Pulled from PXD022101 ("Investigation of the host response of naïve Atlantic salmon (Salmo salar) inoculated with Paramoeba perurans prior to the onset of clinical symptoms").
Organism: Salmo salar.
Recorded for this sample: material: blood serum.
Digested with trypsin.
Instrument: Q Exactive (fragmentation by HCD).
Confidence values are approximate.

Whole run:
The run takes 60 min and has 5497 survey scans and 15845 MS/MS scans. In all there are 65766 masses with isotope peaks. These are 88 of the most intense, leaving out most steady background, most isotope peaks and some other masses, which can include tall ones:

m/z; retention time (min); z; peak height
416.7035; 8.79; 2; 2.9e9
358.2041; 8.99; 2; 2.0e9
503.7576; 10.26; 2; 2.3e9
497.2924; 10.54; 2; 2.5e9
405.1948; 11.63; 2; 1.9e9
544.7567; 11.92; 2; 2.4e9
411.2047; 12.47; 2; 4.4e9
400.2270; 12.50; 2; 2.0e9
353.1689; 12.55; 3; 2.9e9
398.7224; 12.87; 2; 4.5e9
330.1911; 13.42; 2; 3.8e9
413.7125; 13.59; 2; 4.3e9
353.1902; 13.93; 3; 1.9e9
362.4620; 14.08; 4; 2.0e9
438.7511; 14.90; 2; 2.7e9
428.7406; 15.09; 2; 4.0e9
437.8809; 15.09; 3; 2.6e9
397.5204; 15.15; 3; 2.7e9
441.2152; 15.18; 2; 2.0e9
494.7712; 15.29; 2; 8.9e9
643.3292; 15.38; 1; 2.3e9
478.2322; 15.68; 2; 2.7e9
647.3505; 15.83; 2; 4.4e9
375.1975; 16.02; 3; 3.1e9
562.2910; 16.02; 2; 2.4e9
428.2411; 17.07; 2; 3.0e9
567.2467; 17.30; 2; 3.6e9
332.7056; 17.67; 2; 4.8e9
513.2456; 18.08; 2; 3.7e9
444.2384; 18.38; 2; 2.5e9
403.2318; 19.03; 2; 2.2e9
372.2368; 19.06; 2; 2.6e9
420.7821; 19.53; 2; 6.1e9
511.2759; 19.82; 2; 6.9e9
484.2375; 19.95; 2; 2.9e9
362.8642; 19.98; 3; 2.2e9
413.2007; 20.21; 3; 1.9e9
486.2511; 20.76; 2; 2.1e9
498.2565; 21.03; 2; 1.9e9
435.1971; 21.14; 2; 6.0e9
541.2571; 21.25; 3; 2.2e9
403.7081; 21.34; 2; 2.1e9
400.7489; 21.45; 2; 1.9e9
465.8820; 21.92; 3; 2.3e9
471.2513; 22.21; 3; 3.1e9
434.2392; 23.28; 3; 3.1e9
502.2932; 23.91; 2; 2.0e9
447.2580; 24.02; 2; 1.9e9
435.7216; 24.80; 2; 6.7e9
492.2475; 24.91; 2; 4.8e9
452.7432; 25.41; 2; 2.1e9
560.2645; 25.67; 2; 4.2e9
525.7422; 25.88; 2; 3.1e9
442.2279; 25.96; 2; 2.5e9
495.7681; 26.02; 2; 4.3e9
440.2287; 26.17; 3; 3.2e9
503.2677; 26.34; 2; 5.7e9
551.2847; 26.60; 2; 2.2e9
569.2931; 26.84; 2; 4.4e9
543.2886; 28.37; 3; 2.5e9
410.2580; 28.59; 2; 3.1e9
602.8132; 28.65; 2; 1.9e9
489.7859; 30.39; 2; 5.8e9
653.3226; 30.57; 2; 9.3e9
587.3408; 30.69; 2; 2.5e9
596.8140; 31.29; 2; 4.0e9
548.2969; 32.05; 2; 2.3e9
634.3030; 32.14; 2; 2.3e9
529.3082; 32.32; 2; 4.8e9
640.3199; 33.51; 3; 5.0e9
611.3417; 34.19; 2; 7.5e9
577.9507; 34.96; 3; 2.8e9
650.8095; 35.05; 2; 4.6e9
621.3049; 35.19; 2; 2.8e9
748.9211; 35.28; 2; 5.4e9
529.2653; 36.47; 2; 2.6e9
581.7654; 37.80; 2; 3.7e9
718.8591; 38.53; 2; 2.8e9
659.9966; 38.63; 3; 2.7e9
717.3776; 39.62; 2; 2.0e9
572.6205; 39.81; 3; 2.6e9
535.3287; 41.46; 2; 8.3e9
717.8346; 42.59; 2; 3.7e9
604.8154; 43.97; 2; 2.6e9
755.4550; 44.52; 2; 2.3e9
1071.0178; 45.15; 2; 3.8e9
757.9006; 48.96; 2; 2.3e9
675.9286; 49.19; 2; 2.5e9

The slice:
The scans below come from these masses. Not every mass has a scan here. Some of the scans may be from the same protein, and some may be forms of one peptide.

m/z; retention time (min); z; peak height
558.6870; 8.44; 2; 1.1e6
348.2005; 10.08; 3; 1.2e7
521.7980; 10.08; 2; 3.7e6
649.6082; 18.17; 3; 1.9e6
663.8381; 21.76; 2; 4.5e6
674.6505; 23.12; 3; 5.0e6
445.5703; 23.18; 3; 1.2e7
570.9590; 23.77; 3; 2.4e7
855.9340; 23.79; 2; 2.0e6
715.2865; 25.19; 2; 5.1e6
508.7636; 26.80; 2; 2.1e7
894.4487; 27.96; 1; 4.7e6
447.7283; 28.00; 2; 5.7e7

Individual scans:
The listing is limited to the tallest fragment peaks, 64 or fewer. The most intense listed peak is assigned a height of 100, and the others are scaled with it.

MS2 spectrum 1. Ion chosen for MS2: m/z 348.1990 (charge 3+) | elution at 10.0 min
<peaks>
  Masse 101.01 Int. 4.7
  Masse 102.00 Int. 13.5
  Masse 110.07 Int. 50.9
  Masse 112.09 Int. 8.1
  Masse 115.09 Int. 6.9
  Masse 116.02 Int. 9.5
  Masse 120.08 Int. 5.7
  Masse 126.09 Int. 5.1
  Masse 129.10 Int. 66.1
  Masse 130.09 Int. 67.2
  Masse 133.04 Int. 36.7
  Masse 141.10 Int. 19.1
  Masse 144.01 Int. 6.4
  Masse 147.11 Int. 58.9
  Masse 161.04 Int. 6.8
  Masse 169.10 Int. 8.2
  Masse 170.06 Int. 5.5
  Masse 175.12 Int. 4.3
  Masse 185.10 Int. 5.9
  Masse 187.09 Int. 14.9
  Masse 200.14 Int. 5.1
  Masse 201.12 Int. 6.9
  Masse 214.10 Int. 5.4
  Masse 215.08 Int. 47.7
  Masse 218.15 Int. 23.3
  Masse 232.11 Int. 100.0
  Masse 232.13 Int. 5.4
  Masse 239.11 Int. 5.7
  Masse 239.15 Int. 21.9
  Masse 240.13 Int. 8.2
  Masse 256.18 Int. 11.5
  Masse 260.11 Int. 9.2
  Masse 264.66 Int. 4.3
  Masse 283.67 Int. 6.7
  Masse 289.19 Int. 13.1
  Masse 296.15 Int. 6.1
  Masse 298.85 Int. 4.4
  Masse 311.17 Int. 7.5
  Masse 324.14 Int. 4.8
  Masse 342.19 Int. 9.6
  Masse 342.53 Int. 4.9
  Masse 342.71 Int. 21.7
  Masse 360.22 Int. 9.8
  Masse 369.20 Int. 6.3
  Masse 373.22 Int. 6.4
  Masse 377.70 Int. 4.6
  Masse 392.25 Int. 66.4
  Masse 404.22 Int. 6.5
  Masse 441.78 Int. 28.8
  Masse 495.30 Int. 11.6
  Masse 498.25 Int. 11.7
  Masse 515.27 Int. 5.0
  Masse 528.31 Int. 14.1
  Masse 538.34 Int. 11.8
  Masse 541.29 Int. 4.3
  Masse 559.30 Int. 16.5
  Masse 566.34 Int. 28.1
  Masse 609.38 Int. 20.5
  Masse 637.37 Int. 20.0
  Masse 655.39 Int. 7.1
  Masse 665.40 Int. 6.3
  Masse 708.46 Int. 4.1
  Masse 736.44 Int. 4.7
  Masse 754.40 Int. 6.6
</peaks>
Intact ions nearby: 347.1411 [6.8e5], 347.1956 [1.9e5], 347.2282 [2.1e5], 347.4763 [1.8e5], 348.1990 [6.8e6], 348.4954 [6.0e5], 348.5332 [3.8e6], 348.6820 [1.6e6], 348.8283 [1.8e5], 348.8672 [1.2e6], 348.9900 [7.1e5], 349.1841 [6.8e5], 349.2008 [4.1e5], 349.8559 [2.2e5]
Interpretation: C[+57.0215]VVRPAAAAK (high)
Explained peaks: 112.09 (immonium R-NH3); 129.10 (y1-H2O); 130.09 (y1-NH3); 133.04 (a1); 141.10 (internal PA-CO); 147.11 (y1); 169.10 (internal PA); 200.14 (y2-H2O); 201.12 (y2-NH3); 218.15 (y2); 232.11 (a2); 240.13 (internal PAA); 256.18 (internal VR); 260.11 (b2); 264.66 (y6(2+)); 289.19 (y3); 311.17 (internal PAAA); 342.71 (y7(2+)); 360.22 (y4); 377.70 (b7(2+)); 392.25 (y8(2+)); 404.22 (b8-H2O(2+)); 441.78 (y9(2+)); 498.25 (b4-NH3); 528.31 (y6); 754.40 (b7)

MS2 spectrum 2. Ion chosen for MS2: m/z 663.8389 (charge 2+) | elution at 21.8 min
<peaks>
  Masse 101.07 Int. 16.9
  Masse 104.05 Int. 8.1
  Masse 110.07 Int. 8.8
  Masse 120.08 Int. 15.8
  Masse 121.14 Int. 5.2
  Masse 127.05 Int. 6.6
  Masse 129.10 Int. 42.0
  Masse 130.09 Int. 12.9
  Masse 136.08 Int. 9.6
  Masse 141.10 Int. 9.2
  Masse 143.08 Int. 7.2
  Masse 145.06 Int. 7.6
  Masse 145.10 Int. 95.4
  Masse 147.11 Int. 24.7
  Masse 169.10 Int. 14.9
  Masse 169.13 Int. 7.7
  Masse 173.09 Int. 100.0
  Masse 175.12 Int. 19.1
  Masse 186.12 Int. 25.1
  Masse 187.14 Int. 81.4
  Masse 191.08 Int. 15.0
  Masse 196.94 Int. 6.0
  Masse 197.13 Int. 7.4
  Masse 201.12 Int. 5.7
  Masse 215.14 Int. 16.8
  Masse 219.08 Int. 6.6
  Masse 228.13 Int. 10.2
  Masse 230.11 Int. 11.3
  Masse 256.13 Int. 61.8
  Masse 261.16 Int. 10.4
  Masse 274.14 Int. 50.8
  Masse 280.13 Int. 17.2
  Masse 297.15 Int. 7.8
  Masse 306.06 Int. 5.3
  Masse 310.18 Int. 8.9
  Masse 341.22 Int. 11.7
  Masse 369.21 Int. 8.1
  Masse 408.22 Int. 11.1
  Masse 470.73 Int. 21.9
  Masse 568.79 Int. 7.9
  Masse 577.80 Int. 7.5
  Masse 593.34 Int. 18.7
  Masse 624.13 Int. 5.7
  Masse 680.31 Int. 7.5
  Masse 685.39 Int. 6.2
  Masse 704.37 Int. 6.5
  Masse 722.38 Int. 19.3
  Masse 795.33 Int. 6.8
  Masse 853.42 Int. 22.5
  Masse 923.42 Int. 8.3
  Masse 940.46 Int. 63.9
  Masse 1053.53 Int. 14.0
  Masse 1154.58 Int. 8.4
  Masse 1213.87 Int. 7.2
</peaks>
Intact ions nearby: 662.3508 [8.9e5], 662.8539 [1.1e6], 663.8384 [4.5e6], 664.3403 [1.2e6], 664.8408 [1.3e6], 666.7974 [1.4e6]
Interpretation: TATLSMEK[+57.0215]FNK (medium)
Explained peaks: 104.05 (immonium M); 120.08 (immonium F); 129.10 (y1-H2O); 130.09 (y1-NH3); 145.10 (a2); 147.11 (y1); 173.09 (b2); 187.14 (internal TL-CO); 197.13 (internal TL-H2O); 201.12 (internal LS); 215.14 (internal TL); 256.13 (b3-H2O); 261.16 (y2); 274.14 (b3); 369.21 (b4-H2O); 408.22 (y3); 470.73 (y7(2+)); 568.79 (y9-H2O(2+)); 577.80 (y9(2+)); 593.34 (y4); 704.37 (y5-H2O); 722.38 (y5); 853.42 (y6); 923.42 (y7-NH3); 940.46 (y7); 1053.53 (y8); 1154.58 (y9)

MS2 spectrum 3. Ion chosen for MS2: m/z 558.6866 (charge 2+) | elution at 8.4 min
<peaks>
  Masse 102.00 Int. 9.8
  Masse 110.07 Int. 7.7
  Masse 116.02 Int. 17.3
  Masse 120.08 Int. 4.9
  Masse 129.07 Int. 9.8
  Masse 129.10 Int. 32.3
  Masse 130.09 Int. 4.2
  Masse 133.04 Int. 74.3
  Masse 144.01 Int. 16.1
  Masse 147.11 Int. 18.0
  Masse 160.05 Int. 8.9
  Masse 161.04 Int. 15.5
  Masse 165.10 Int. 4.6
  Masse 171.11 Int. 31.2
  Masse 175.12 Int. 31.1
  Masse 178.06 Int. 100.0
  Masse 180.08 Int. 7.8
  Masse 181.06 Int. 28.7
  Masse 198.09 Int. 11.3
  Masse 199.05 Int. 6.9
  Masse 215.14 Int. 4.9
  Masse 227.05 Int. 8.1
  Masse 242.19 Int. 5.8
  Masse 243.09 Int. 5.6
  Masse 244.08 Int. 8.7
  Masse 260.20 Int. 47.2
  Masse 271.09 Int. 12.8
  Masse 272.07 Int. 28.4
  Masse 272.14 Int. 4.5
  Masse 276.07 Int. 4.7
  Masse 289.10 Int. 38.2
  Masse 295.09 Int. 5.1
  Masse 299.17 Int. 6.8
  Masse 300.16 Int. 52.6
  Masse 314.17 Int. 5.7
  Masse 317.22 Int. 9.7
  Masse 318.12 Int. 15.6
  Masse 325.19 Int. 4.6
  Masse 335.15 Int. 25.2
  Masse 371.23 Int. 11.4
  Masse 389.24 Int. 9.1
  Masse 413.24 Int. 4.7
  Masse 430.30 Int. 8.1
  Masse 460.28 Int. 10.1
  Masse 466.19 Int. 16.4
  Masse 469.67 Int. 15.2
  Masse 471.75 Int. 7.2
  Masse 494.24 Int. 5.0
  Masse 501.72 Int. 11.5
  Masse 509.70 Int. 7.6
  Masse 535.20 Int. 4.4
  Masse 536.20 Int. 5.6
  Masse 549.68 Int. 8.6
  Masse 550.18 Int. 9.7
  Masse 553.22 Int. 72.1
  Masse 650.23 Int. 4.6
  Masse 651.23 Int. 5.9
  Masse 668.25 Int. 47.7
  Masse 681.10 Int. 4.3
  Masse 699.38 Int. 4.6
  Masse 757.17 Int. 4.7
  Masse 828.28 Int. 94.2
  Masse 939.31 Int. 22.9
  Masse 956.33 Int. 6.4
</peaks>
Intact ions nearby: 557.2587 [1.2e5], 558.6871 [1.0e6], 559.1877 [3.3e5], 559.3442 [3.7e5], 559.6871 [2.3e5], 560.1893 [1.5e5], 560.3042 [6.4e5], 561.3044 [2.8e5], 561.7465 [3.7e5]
Interpretation: C[+57.0215]QC[+57.0215]DSMC[+57.0215]R (high)
Explained peaks: 133.04 (a1); 175.12 (y1); 271.09 (b2-H2O); 272.07 (b2-NH3); 276.07 (internal C[+57.0215]D); 289.10 (b2); 318.12 (y2-NH3); 335.15 (y2); 466.19 (y3); 469.67 (y7-H2O(2+)); 549.68 (precursor-H2O(2+)); 550.18 (precursor-NH3(2+)); 553.22 (y4); 650.23 (y5-H2O); 651.23 (y5-NH3); 668.25 (y5); 828.28 (y6); 939.31 (y7-NH3); 956.33 (y7)

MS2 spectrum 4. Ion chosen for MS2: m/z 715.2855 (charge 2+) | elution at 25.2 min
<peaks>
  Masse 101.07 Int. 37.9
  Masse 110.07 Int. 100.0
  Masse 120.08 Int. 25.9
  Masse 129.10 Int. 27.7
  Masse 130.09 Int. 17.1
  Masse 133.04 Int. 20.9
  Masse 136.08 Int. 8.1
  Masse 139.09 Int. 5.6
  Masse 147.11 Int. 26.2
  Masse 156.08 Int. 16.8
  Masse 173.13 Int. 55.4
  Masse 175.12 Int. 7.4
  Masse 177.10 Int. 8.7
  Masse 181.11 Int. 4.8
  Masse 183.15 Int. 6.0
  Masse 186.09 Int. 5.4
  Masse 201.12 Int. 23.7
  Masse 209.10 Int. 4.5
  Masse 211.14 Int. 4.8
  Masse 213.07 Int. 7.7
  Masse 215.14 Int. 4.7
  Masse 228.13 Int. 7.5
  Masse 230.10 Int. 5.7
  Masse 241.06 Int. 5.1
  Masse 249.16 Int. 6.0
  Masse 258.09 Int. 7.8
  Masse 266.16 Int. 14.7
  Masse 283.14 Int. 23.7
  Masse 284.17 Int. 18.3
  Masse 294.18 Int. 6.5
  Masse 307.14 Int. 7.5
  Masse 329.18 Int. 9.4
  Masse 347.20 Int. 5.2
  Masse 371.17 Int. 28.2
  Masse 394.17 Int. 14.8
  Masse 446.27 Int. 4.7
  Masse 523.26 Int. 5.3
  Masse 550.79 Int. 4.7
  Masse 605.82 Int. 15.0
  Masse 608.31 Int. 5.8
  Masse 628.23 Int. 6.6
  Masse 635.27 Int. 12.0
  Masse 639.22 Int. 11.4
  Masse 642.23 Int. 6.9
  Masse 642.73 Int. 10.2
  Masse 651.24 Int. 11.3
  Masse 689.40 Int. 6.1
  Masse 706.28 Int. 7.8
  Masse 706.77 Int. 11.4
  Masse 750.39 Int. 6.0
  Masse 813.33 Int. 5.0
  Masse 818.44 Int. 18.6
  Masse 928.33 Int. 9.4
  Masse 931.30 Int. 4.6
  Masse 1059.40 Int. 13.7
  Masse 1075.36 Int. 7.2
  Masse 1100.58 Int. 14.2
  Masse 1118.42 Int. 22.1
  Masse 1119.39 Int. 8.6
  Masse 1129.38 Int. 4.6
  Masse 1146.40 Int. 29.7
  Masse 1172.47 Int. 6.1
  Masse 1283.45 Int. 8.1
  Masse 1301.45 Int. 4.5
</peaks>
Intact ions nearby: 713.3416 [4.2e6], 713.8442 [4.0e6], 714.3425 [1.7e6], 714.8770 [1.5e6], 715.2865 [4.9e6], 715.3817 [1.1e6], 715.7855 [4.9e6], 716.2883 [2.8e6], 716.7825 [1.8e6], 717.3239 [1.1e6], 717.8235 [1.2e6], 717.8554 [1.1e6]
Interpretation: C[+57.0215]PLMDC[+57.0215]EFAHK with a sodium ion in place of a proton (+21.982 Da) (unlocalised) (fairly high)
Explained peaks: 110.07 (immonium H); 120.08 (immonium F); 129.10 (y1-H2O); 130.09 (y1-NH3); 133.04 (a1); 147.11 (y1); 181.11 (internal AH-CO); 183.15 (internal PL-CO); 209.10 (internal AH); 211.14 (internal PL); 230.10 (a2); 258.09 (b2); 266.16 (y2-H2O); 284.17 (y2); 371.17 (b3); 635.27 (y10(2+)); 642.23 (b10(2+)); 642.73 (b10(2+) iso1); 706.28 (precursor-H2O(2+)); 706.77 (precursor-NH3(2+)); 813.33 (y6); 1059.40 (y8); 1075.36 (b8); 1118.42 (a9); 1146.40 (b9); 1283.45 (b10)

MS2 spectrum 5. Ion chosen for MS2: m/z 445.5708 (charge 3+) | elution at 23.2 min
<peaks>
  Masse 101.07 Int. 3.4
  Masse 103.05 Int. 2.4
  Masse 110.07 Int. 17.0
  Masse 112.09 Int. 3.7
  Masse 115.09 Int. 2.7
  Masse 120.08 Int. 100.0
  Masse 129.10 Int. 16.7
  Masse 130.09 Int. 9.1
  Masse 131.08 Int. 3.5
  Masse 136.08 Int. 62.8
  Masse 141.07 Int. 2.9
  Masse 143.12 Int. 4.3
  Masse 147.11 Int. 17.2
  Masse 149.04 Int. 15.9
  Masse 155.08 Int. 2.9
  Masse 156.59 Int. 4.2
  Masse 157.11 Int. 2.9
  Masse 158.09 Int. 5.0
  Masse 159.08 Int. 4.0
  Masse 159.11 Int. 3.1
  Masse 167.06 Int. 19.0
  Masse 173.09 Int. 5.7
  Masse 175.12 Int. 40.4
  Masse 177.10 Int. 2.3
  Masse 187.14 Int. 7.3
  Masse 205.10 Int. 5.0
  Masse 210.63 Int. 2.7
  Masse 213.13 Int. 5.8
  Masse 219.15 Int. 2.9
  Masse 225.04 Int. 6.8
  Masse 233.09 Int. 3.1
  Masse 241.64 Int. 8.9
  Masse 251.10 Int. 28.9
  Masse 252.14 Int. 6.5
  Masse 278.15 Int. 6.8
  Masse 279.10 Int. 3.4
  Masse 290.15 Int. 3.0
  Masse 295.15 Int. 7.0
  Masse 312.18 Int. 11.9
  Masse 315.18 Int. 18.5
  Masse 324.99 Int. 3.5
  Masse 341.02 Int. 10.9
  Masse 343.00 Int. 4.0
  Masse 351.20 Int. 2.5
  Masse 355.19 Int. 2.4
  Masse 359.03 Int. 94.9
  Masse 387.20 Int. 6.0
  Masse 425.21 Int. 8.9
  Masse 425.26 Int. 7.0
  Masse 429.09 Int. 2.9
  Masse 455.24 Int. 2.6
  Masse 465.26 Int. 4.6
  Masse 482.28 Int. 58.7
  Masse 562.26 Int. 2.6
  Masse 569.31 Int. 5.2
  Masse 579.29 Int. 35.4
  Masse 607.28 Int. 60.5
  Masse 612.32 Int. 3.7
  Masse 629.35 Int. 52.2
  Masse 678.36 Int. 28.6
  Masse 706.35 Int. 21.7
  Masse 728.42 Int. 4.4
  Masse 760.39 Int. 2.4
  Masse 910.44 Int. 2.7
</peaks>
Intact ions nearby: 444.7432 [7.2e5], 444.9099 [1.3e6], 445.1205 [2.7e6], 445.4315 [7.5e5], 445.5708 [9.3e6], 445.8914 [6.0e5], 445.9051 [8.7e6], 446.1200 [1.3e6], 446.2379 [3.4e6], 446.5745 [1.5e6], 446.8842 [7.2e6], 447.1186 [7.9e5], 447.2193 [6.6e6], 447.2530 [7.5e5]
Interpretation: RTEGYVFGLHR (high)
Explained peaks: 110.07 (immonium H); 112.09 (immonium R-NH3); 120.08 (immonium F); 136.08 (immonium Y); 156.59 (y2(2+)); 157.11 (y1-H2O); 158.09 (y1-NH3); 175.12 (y1); 177.10 (internal FG-CO); 205.10 (internal FG); 213.13 (y3(2+)); 241.64 (y4(2+)); 295.15 (y2-NH3); 312.18 (y2); 315.18 (y5(2+)); 387.20 (b3); 425.26 (y3); 455.24 (internal FGLH); 465.26 (y4-NH3); 482.28 (y4); 579.29 (a5); 607.28 (b5); 612.32 (y5-NH3); 629.35 (y5); 678.36 (a6); 706.35 (b6); 728.42 (y6); 910.44 (b8)

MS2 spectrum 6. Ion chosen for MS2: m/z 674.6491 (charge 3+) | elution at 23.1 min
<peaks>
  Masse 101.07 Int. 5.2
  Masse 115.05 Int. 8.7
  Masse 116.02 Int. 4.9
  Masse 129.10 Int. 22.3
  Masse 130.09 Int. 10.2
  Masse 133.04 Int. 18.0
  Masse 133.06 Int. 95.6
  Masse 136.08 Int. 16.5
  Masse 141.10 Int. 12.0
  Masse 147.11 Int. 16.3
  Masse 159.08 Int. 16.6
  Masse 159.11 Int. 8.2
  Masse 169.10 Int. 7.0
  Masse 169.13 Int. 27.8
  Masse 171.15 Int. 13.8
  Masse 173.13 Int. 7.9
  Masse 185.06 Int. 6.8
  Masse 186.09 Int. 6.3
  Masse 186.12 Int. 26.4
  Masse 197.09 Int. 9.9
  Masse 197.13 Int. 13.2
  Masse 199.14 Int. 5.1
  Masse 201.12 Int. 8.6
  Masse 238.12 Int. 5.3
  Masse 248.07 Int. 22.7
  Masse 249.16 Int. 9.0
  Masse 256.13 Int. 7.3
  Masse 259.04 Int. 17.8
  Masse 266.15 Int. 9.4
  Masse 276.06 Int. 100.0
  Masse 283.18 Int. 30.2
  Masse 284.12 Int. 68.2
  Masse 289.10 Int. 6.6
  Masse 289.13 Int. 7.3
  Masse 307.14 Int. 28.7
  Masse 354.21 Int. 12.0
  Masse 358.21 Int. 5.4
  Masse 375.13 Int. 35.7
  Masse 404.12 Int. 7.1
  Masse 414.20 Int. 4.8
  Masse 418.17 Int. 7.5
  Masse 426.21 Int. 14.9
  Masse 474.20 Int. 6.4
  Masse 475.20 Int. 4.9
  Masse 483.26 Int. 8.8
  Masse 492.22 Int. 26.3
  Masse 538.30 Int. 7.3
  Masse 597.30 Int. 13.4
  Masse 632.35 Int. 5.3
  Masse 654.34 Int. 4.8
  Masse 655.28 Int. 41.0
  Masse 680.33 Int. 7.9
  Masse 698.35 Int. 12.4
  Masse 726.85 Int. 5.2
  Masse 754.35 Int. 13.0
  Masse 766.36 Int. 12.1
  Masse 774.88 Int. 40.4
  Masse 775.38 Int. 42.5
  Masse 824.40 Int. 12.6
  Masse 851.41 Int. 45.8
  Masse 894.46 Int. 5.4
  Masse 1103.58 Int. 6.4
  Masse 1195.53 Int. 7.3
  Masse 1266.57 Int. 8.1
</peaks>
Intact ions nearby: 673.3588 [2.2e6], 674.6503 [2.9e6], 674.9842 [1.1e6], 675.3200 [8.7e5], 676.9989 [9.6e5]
Interpretation: DC[+57.0215]VVPK[+57.0215]AENTPVYGQC[+57.0215]K (medium)
Explained peaks: 101.07 (immonium Q); 129.10 (y1-H2O); 130.09 (y1-NH3); 133.04 (immonium C(cam)); 136.08 (immonium Y); 147.11 (y1); 169.13 (internal VP-CO); 171.15 (internal VV-CO); 186.09 (internal GQ); 197.13 (internal VP); 199.14 (internal VV); 248.07 (a2); 276.06 (b2); 283.18 (internal PK[+57.0215]); 289.10 (internal QC[+57.0215]); 289.13 (y2-H2O); 307.14 (y2); 354.21 (internal PK[+57.0215]A); 375.13 (b3); 414.20 (b7(2+)); 418.17 (y3-NH3); 426.21 (y7(2+)); 474.20 (b4); 475.20 (y4-NH3); 483.26 (internal PK[+57.0215]AE); 492.22 (y4); 597.30 (internal PK[+57.0215]AEN); 655.28 (y5); 698.35 (internal PK[+57.0215]AENT); 754.35 (y6); 766.36 (y13-NH3(2+)); 774.88 (y13(2+)); 775.38 (y13(2+) iso1); 824.40 (y14(2+)); 851.41 (y7); 1195.53 (y10); 1266.57 (y11)

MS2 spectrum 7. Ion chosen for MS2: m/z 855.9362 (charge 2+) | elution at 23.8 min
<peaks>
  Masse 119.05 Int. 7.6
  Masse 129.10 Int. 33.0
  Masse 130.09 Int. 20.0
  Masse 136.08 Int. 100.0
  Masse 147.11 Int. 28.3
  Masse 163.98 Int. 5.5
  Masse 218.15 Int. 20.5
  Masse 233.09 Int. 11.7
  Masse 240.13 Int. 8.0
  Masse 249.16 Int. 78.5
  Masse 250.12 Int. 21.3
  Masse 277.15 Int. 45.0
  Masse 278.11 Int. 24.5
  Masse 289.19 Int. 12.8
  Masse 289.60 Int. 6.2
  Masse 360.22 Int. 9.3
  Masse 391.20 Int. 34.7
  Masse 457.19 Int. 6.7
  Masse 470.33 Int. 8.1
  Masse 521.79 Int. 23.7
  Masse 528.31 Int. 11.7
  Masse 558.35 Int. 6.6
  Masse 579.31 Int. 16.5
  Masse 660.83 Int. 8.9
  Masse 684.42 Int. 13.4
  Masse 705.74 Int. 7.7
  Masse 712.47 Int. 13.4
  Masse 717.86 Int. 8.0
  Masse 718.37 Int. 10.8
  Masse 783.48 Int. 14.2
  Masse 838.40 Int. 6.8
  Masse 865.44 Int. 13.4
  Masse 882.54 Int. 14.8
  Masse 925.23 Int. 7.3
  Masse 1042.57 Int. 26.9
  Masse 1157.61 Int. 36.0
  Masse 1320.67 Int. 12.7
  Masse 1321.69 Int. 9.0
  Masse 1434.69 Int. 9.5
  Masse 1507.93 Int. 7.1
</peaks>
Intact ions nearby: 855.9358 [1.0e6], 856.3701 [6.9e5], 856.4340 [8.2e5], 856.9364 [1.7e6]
Compared with scan 1, this peptide measures about 668.28 Da heavier. The peaks in common include scan 1's y1, y2, y3, y4 and y6.
Interpretation: LYNYN[+0.9840]C[+57.0215]VVRPAAAAK (high)
Explained peaks: 129.10 (y1-H2O); 130.09 (y1-NH3); 136.08 (immonium Y); 147.11 (y1); 218.15 (y2); 240.13 (internal PAA); 249.16 (a2); 250.12 (internal YN-CO); 277.15 (b2); 278.11 (internal YN); 289.19 (y3); 360.22 (y4); 391.20 (b3); 521.79 (y10(2+)); 528.31 (y6); 579.31 (y11(2+)); 660.83 (y12(2+)); 684.42 (y7); 717.86 (y13(2+)); 718.37 (y13(2+) iso1); 783.48 (y8); 882.54 (y9); 1042.57 (y10); 1157.61 (y11); 1320.67 (y12); 1434.69 (y13)

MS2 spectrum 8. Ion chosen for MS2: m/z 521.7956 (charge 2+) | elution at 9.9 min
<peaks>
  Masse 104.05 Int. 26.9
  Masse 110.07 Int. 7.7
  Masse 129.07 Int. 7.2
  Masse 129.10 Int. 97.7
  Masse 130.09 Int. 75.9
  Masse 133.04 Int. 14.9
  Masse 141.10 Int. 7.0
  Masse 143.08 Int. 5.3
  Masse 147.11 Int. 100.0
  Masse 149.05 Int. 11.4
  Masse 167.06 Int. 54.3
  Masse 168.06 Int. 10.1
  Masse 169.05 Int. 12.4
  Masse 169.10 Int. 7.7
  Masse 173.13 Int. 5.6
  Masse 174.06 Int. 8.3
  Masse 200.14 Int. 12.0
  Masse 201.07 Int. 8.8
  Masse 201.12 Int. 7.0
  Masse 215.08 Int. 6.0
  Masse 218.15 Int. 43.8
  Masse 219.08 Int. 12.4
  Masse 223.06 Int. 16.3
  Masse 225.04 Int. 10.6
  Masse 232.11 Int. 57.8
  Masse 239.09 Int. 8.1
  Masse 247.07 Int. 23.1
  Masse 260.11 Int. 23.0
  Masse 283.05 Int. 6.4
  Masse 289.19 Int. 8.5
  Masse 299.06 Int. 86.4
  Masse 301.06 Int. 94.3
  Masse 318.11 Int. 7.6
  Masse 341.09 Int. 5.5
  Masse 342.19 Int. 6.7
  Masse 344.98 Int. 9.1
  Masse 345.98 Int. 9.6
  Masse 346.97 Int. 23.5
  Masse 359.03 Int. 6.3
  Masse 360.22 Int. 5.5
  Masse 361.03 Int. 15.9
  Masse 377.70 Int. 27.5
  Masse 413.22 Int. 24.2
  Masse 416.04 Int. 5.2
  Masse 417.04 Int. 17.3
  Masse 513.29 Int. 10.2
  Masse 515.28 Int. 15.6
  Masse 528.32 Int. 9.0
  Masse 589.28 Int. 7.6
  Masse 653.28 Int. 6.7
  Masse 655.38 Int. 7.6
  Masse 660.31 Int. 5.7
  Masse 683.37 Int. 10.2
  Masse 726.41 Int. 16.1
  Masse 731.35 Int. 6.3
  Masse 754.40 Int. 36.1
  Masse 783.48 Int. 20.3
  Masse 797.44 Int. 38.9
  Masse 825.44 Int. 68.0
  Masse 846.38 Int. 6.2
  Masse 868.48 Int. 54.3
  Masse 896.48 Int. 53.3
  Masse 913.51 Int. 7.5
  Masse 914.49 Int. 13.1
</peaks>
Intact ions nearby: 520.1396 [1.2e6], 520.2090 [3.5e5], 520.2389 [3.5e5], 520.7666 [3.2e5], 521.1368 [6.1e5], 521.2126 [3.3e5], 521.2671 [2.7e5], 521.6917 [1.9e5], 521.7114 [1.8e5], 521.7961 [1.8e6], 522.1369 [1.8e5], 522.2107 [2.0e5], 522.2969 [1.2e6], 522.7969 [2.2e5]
Same neutral mass as scan 1, in a different charge state and at about the same time. Recurring here: scan 1's b2, b7, b7(2+), y1, y2, y3, y4 and y6.
Interpretation: C[+57.0215]VVRPAAAAK (high)
Explained peaks: 129.10 (y1-H2O); 130.09 (y1-NH3); 133.04 (a1); 141.10 (internal PA-CO); 143.08 (internal AA); 147.11 (y1); 169.10 (internal PA); 200.14 (y2-H2O); 201.12 (y2-NH3); 218.15 (y2); 232.11 (a2); 260.11 (b2); 289.19 (y3); 342.19 (b6(2+)); 360.22 (y4); 377.70 (b7(2+)); 413.22 (b8(2+)); 513.29 (precursor-NH3(2+)); 515.28 (b4); 528.32 (y6); 683.37 (b6); 726.41 (a7); 754.40 (b7); 783.48 (y8); 797.44 (a8); 825.44 (b8); 868.48 (a9); 896.48 (b9)

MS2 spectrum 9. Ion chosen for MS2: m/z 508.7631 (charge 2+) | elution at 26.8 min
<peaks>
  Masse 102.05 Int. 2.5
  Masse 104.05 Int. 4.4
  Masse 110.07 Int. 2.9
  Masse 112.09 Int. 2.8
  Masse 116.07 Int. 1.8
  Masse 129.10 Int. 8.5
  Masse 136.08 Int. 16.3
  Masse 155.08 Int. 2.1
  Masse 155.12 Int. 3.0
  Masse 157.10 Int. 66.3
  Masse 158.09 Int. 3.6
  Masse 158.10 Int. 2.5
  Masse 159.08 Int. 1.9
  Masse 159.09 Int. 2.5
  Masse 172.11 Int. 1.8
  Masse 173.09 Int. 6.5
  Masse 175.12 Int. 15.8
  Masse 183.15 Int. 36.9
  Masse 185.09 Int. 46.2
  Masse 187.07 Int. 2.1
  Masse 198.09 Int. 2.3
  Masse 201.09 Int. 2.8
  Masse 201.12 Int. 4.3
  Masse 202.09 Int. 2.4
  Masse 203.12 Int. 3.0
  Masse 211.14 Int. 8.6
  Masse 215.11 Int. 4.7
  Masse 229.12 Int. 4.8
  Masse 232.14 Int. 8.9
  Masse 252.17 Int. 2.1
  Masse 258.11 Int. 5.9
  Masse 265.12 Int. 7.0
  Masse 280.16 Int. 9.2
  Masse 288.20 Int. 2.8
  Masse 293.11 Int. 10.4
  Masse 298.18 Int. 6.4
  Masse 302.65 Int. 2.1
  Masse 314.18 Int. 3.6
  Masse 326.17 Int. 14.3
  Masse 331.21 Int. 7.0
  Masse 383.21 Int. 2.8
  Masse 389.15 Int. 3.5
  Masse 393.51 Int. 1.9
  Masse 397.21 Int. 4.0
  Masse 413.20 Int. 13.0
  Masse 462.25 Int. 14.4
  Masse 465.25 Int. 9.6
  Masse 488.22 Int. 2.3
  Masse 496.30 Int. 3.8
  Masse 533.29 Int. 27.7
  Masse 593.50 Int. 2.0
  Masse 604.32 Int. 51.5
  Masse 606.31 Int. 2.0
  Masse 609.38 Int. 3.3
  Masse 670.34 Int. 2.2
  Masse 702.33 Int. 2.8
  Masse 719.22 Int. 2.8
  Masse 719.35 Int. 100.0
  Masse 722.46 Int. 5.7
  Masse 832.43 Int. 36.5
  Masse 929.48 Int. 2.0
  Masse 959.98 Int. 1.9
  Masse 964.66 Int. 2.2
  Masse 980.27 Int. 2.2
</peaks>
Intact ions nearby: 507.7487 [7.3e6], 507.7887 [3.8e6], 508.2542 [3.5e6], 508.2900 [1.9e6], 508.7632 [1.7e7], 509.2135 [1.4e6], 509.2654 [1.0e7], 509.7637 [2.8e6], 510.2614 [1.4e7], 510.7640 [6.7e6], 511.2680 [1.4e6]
Interpretation: SPIDAAMVGR (high)
Explained peaks: 104.05 (immonium M); 112.09 (immonium R-NH3); 157.10 (a2); 158.09 (y1-NH3); 158.10 (a2 iso1); 159.08 (internal DA-CO); 175.12 (y1); 183.15 (internal PI-CO); 185.09 (b2); 187.07 (internal DA); 201.12 (internal ID-CO); 211.14 (internal PI); 215.11 (y2-NH3); 229.12 (internal ID); 232.14 (y2); 258.11 (internal DAA); 280.16 (b3-H2O); 298.18 (b3); 314.18 (y3-NH3); 326.17 (internal PID); 331.21 (y3); 389.15 (internal DAAM); 397.21 (internal PIDA); 413.20 (b4); 462.25 (y4); 465.25 (y9(2+)); 533.29 (y5); 604.32 (y6); 719.35 (y7); 832.43 (y8); 929.48 (y9)

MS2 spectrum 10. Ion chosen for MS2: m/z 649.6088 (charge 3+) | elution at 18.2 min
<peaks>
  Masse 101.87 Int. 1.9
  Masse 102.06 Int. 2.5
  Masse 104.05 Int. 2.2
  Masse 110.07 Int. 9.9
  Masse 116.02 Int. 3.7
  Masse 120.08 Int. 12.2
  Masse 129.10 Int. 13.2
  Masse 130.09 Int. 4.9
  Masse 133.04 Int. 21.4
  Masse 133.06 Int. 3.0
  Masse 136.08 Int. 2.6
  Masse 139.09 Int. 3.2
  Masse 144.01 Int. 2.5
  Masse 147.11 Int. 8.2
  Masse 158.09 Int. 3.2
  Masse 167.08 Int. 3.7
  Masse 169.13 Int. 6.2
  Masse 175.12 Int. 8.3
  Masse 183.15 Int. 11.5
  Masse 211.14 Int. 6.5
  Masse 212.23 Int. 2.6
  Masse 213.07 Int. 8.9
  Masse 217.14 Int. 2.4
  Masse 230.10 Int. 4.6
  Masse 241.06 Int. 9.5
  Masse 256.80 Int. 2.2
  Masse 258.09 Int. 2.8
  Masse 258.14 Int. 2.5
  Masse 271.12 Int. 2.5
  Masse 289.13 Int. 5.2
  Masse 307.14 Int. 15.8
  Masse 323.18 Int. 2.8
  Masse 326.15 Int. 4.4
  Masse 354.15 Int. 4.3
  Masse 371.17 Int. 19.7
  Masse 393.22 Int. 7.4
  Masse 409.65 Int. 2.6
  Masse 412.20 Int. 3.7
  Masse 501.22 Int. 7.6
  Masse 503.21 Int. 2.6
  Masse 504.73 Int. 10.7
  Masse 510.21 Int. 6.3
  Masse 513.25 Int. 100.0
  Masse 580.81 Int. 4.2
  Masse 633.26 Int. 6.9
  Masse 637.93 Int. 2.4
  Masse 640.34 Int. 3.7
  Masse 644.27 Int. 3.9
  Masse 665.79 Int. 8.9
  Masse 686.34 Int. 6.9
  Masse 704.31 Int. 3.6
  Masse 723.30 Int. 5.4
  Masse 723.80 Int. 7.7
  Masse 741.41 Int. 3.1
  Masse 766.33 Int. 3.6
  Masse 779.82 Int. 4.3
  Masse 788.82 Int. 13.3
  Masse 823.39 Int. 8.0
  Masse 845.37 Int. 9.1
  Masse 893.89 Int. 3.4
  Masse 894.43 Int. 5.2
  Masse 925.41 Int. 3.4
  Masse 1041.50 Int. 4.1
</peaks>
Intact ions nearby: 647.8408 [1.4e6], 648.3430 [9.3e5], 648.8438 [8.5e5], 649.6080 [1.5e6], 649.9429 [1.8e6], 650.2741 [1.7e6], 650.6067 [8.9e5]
Against scan 4, the neutral mass is about 517.25 Da heavier. Shared peaks include scan 4's b2, b3 and y1. Moved by the same mass, divided by the ion's charge: scan 4's y10(2+) to 893.89 (y14(2+) here).
Interpretation: C[+57.0215]PLMDC[+57.0215]EFAHK[+57.0215]GHC[+57.0215]K (medium); alternatively C[+57.0215]PLMDC[+57.0215]EFAHKGH[+57.0215]C[+57.0215]K (very low)
Explained peaks (best match): 102.06 (immonium E); 104.05 (immonium M); 110.07 (immonium H); 120.08 (immonium F); 129.10 (y1-H2O); 130.09 (y1-NH3); 133.04 (a1); 147.11 (y1); 183.15 (internal PL-CO); 211.14 (internal PL); 230.10 (a2); 258.09 (b2); 289.13 (y2-H2O); 307.14 (y2); 323.18 (internal HK[+57.0215]); 371.17 (b3); 412.20 (y6(2+)); 501.22 (y4); 665.79 (y10(2+)); 686.34 (y5); 723.30 (y11(2+)); 723.80 (b11(2+)); 779.82 (y12-H2O(2+)); 788.82 (y12(2+)); 823.39 (y6); 845.37 (y13(2+)); 893.89 (y14(2+)); 894.43 (y7); 1041.50 (y8)

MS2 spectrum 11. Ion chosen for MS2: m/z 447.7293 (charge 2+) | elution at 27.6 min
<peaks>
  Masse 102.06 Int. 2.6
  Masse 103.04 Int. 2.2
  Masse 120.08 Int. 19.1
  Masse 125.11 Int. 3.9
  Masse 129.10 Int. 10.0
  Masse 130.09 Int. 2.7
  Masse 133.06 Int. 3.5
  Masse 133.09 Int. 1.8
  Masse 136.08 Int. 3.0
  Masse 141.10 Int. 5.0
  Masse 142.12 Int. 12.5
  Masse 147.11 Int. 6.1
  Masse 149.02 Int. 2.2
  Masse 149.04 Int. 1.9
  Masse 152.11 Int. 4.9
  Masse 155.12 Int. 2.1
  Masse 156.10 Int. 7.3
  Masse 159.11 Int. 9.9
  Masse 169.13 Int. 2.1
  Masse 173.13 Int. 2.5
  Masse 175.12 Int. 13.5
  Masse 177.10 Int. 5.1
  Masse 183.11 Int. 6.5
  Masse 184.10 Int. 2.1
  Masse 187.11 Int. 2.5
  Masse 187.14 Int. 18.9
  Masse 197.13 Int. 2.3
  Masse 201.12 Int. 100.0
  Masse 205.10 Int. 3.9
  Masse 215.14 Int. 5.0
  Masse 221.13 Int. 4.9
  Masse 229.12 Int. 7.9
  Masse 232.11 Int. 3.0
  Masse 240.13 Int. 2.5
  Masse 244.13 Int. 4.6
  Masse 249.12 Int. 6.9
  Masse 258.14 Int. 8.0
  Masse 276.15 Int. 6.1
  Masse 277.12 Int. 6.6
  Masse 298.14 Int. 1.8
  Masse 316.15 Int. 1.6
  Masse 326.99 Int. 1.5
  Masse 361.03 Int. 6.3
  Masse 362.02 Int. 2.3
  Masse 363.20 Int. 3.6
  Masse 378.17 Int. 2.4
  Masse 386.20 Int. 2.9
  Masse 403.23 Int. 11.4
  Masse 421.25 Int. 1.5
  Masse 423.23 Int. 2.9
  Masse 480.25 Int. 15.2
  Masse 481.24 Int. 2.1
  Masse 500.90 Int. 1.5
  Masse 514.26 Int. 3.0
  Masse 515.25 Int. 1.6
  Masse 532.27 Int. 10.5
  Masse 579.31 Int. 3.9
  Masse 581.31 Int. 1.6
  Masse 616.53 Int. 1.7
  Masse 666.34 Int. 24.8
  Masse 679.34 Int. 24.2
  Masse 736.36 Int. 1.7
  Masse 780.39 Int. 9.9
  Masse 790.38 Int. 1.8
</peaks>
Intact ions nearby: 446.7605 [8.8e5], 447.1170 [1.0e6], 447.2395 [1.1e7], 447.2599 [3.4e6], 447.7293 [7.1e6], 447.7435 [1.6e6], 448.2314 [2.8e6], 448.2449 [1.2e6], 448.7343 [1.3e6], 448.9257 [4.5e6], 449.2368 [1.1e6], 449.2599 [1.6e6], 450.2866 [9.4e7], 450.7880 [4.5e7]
Interpretation: DISVGFEK (fairly high)
Explained peaks: 102.06 (immonium E); 120.08 (immonium F); 129.10 (y1-H2O); 130.09 (y1-NH3); 147.11 (y1); 159.11 (internal SV-CO); 177.10 (internal GF-CO); 187.11 (internal SV); 201.12 (a2); 205.10 (internal GF); 229.12 (b2); 232.11 (y4-NH3(2+)); 244.13 (internal SVG); 249.12 (internal FE-CO); 258.14 (y2-H2O); 276.15 (y2); 277.12 (internal FE); 298.14 (b3-H2O); 316.15 (b3); 423.23 (y3); 480.25 (y4); 579.31 (y5); 666.34 (y6)
Another precursor seems to contribute: LTFEVER, charge 2, m/z 447.24; its peaks: 175.12 (y1); 215.14 (b2); 403.23 (y3); 532.27 (y4); 679.34 (y5); 780.39 (y6)

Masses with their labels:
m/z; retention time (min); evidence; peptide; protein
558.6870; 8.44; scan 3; C[+57.0215]QC[+57.0215]DSMC[+57.0215]R; vtnb
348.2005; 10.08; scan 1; C[+57.0215]VVRPAAAAK; fetub
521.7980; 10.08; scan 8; C[+57.0215]VVRPAAAAK; fetub
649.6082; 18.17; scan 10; C[+57.0215]PLMDC[+57.0215]EFAHK[+57.0215]GHC[+57.0215]K (uncertain); fetub, if the peptide is right
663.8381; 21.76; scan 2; TATLSMEK[+57.0215]FNK (uncertain); fetub, if the peptide is right
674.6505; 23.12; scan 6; DC[+57.0215]VVPK[+57.0215]AENTPVYGQC[+57.0215]K (uncertain); fetub, if the peptide is right
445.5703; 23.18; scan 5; RTEGYVFGLHR; fetub
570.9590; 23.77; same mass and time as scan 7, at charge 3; LYNYN[+0.9840]C[+57.0215]VVRPAAAAK; fetub
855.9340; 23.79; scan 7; LYNYN[+0.9840]C[+57.0215]VVRPAAAAK; fetub
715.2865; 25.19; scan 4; C[+57.0215]PLMDC[+57.0215]EFAHK plus a sodium ion in place of a proton (+21.982 Da), site not determined; fetub
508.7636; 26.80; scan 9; SPIDAAMVGR; vtnb
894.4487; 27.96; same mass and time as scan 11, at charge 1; DISVGFEK; vtnb
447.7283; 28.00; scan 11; DISVGFEK; vtnb

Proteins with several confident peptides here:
- Scans 1, 4, 5, 7 and 8: 4 peptides of Fetuin B (fetub, A0A1S3KK24). These scans cover residues 49-59, 126-140 and 221-231 of its 515 residues. Scans 2, 6 and 10 may belong here too.
- Scans 3, 9 and 11: 3 peptides of Vitronectin b isoform X1 (vtnb, A0ABM3EP01). These scans cover residues 35-42, 215-222 and 320-329 of its 469 residues.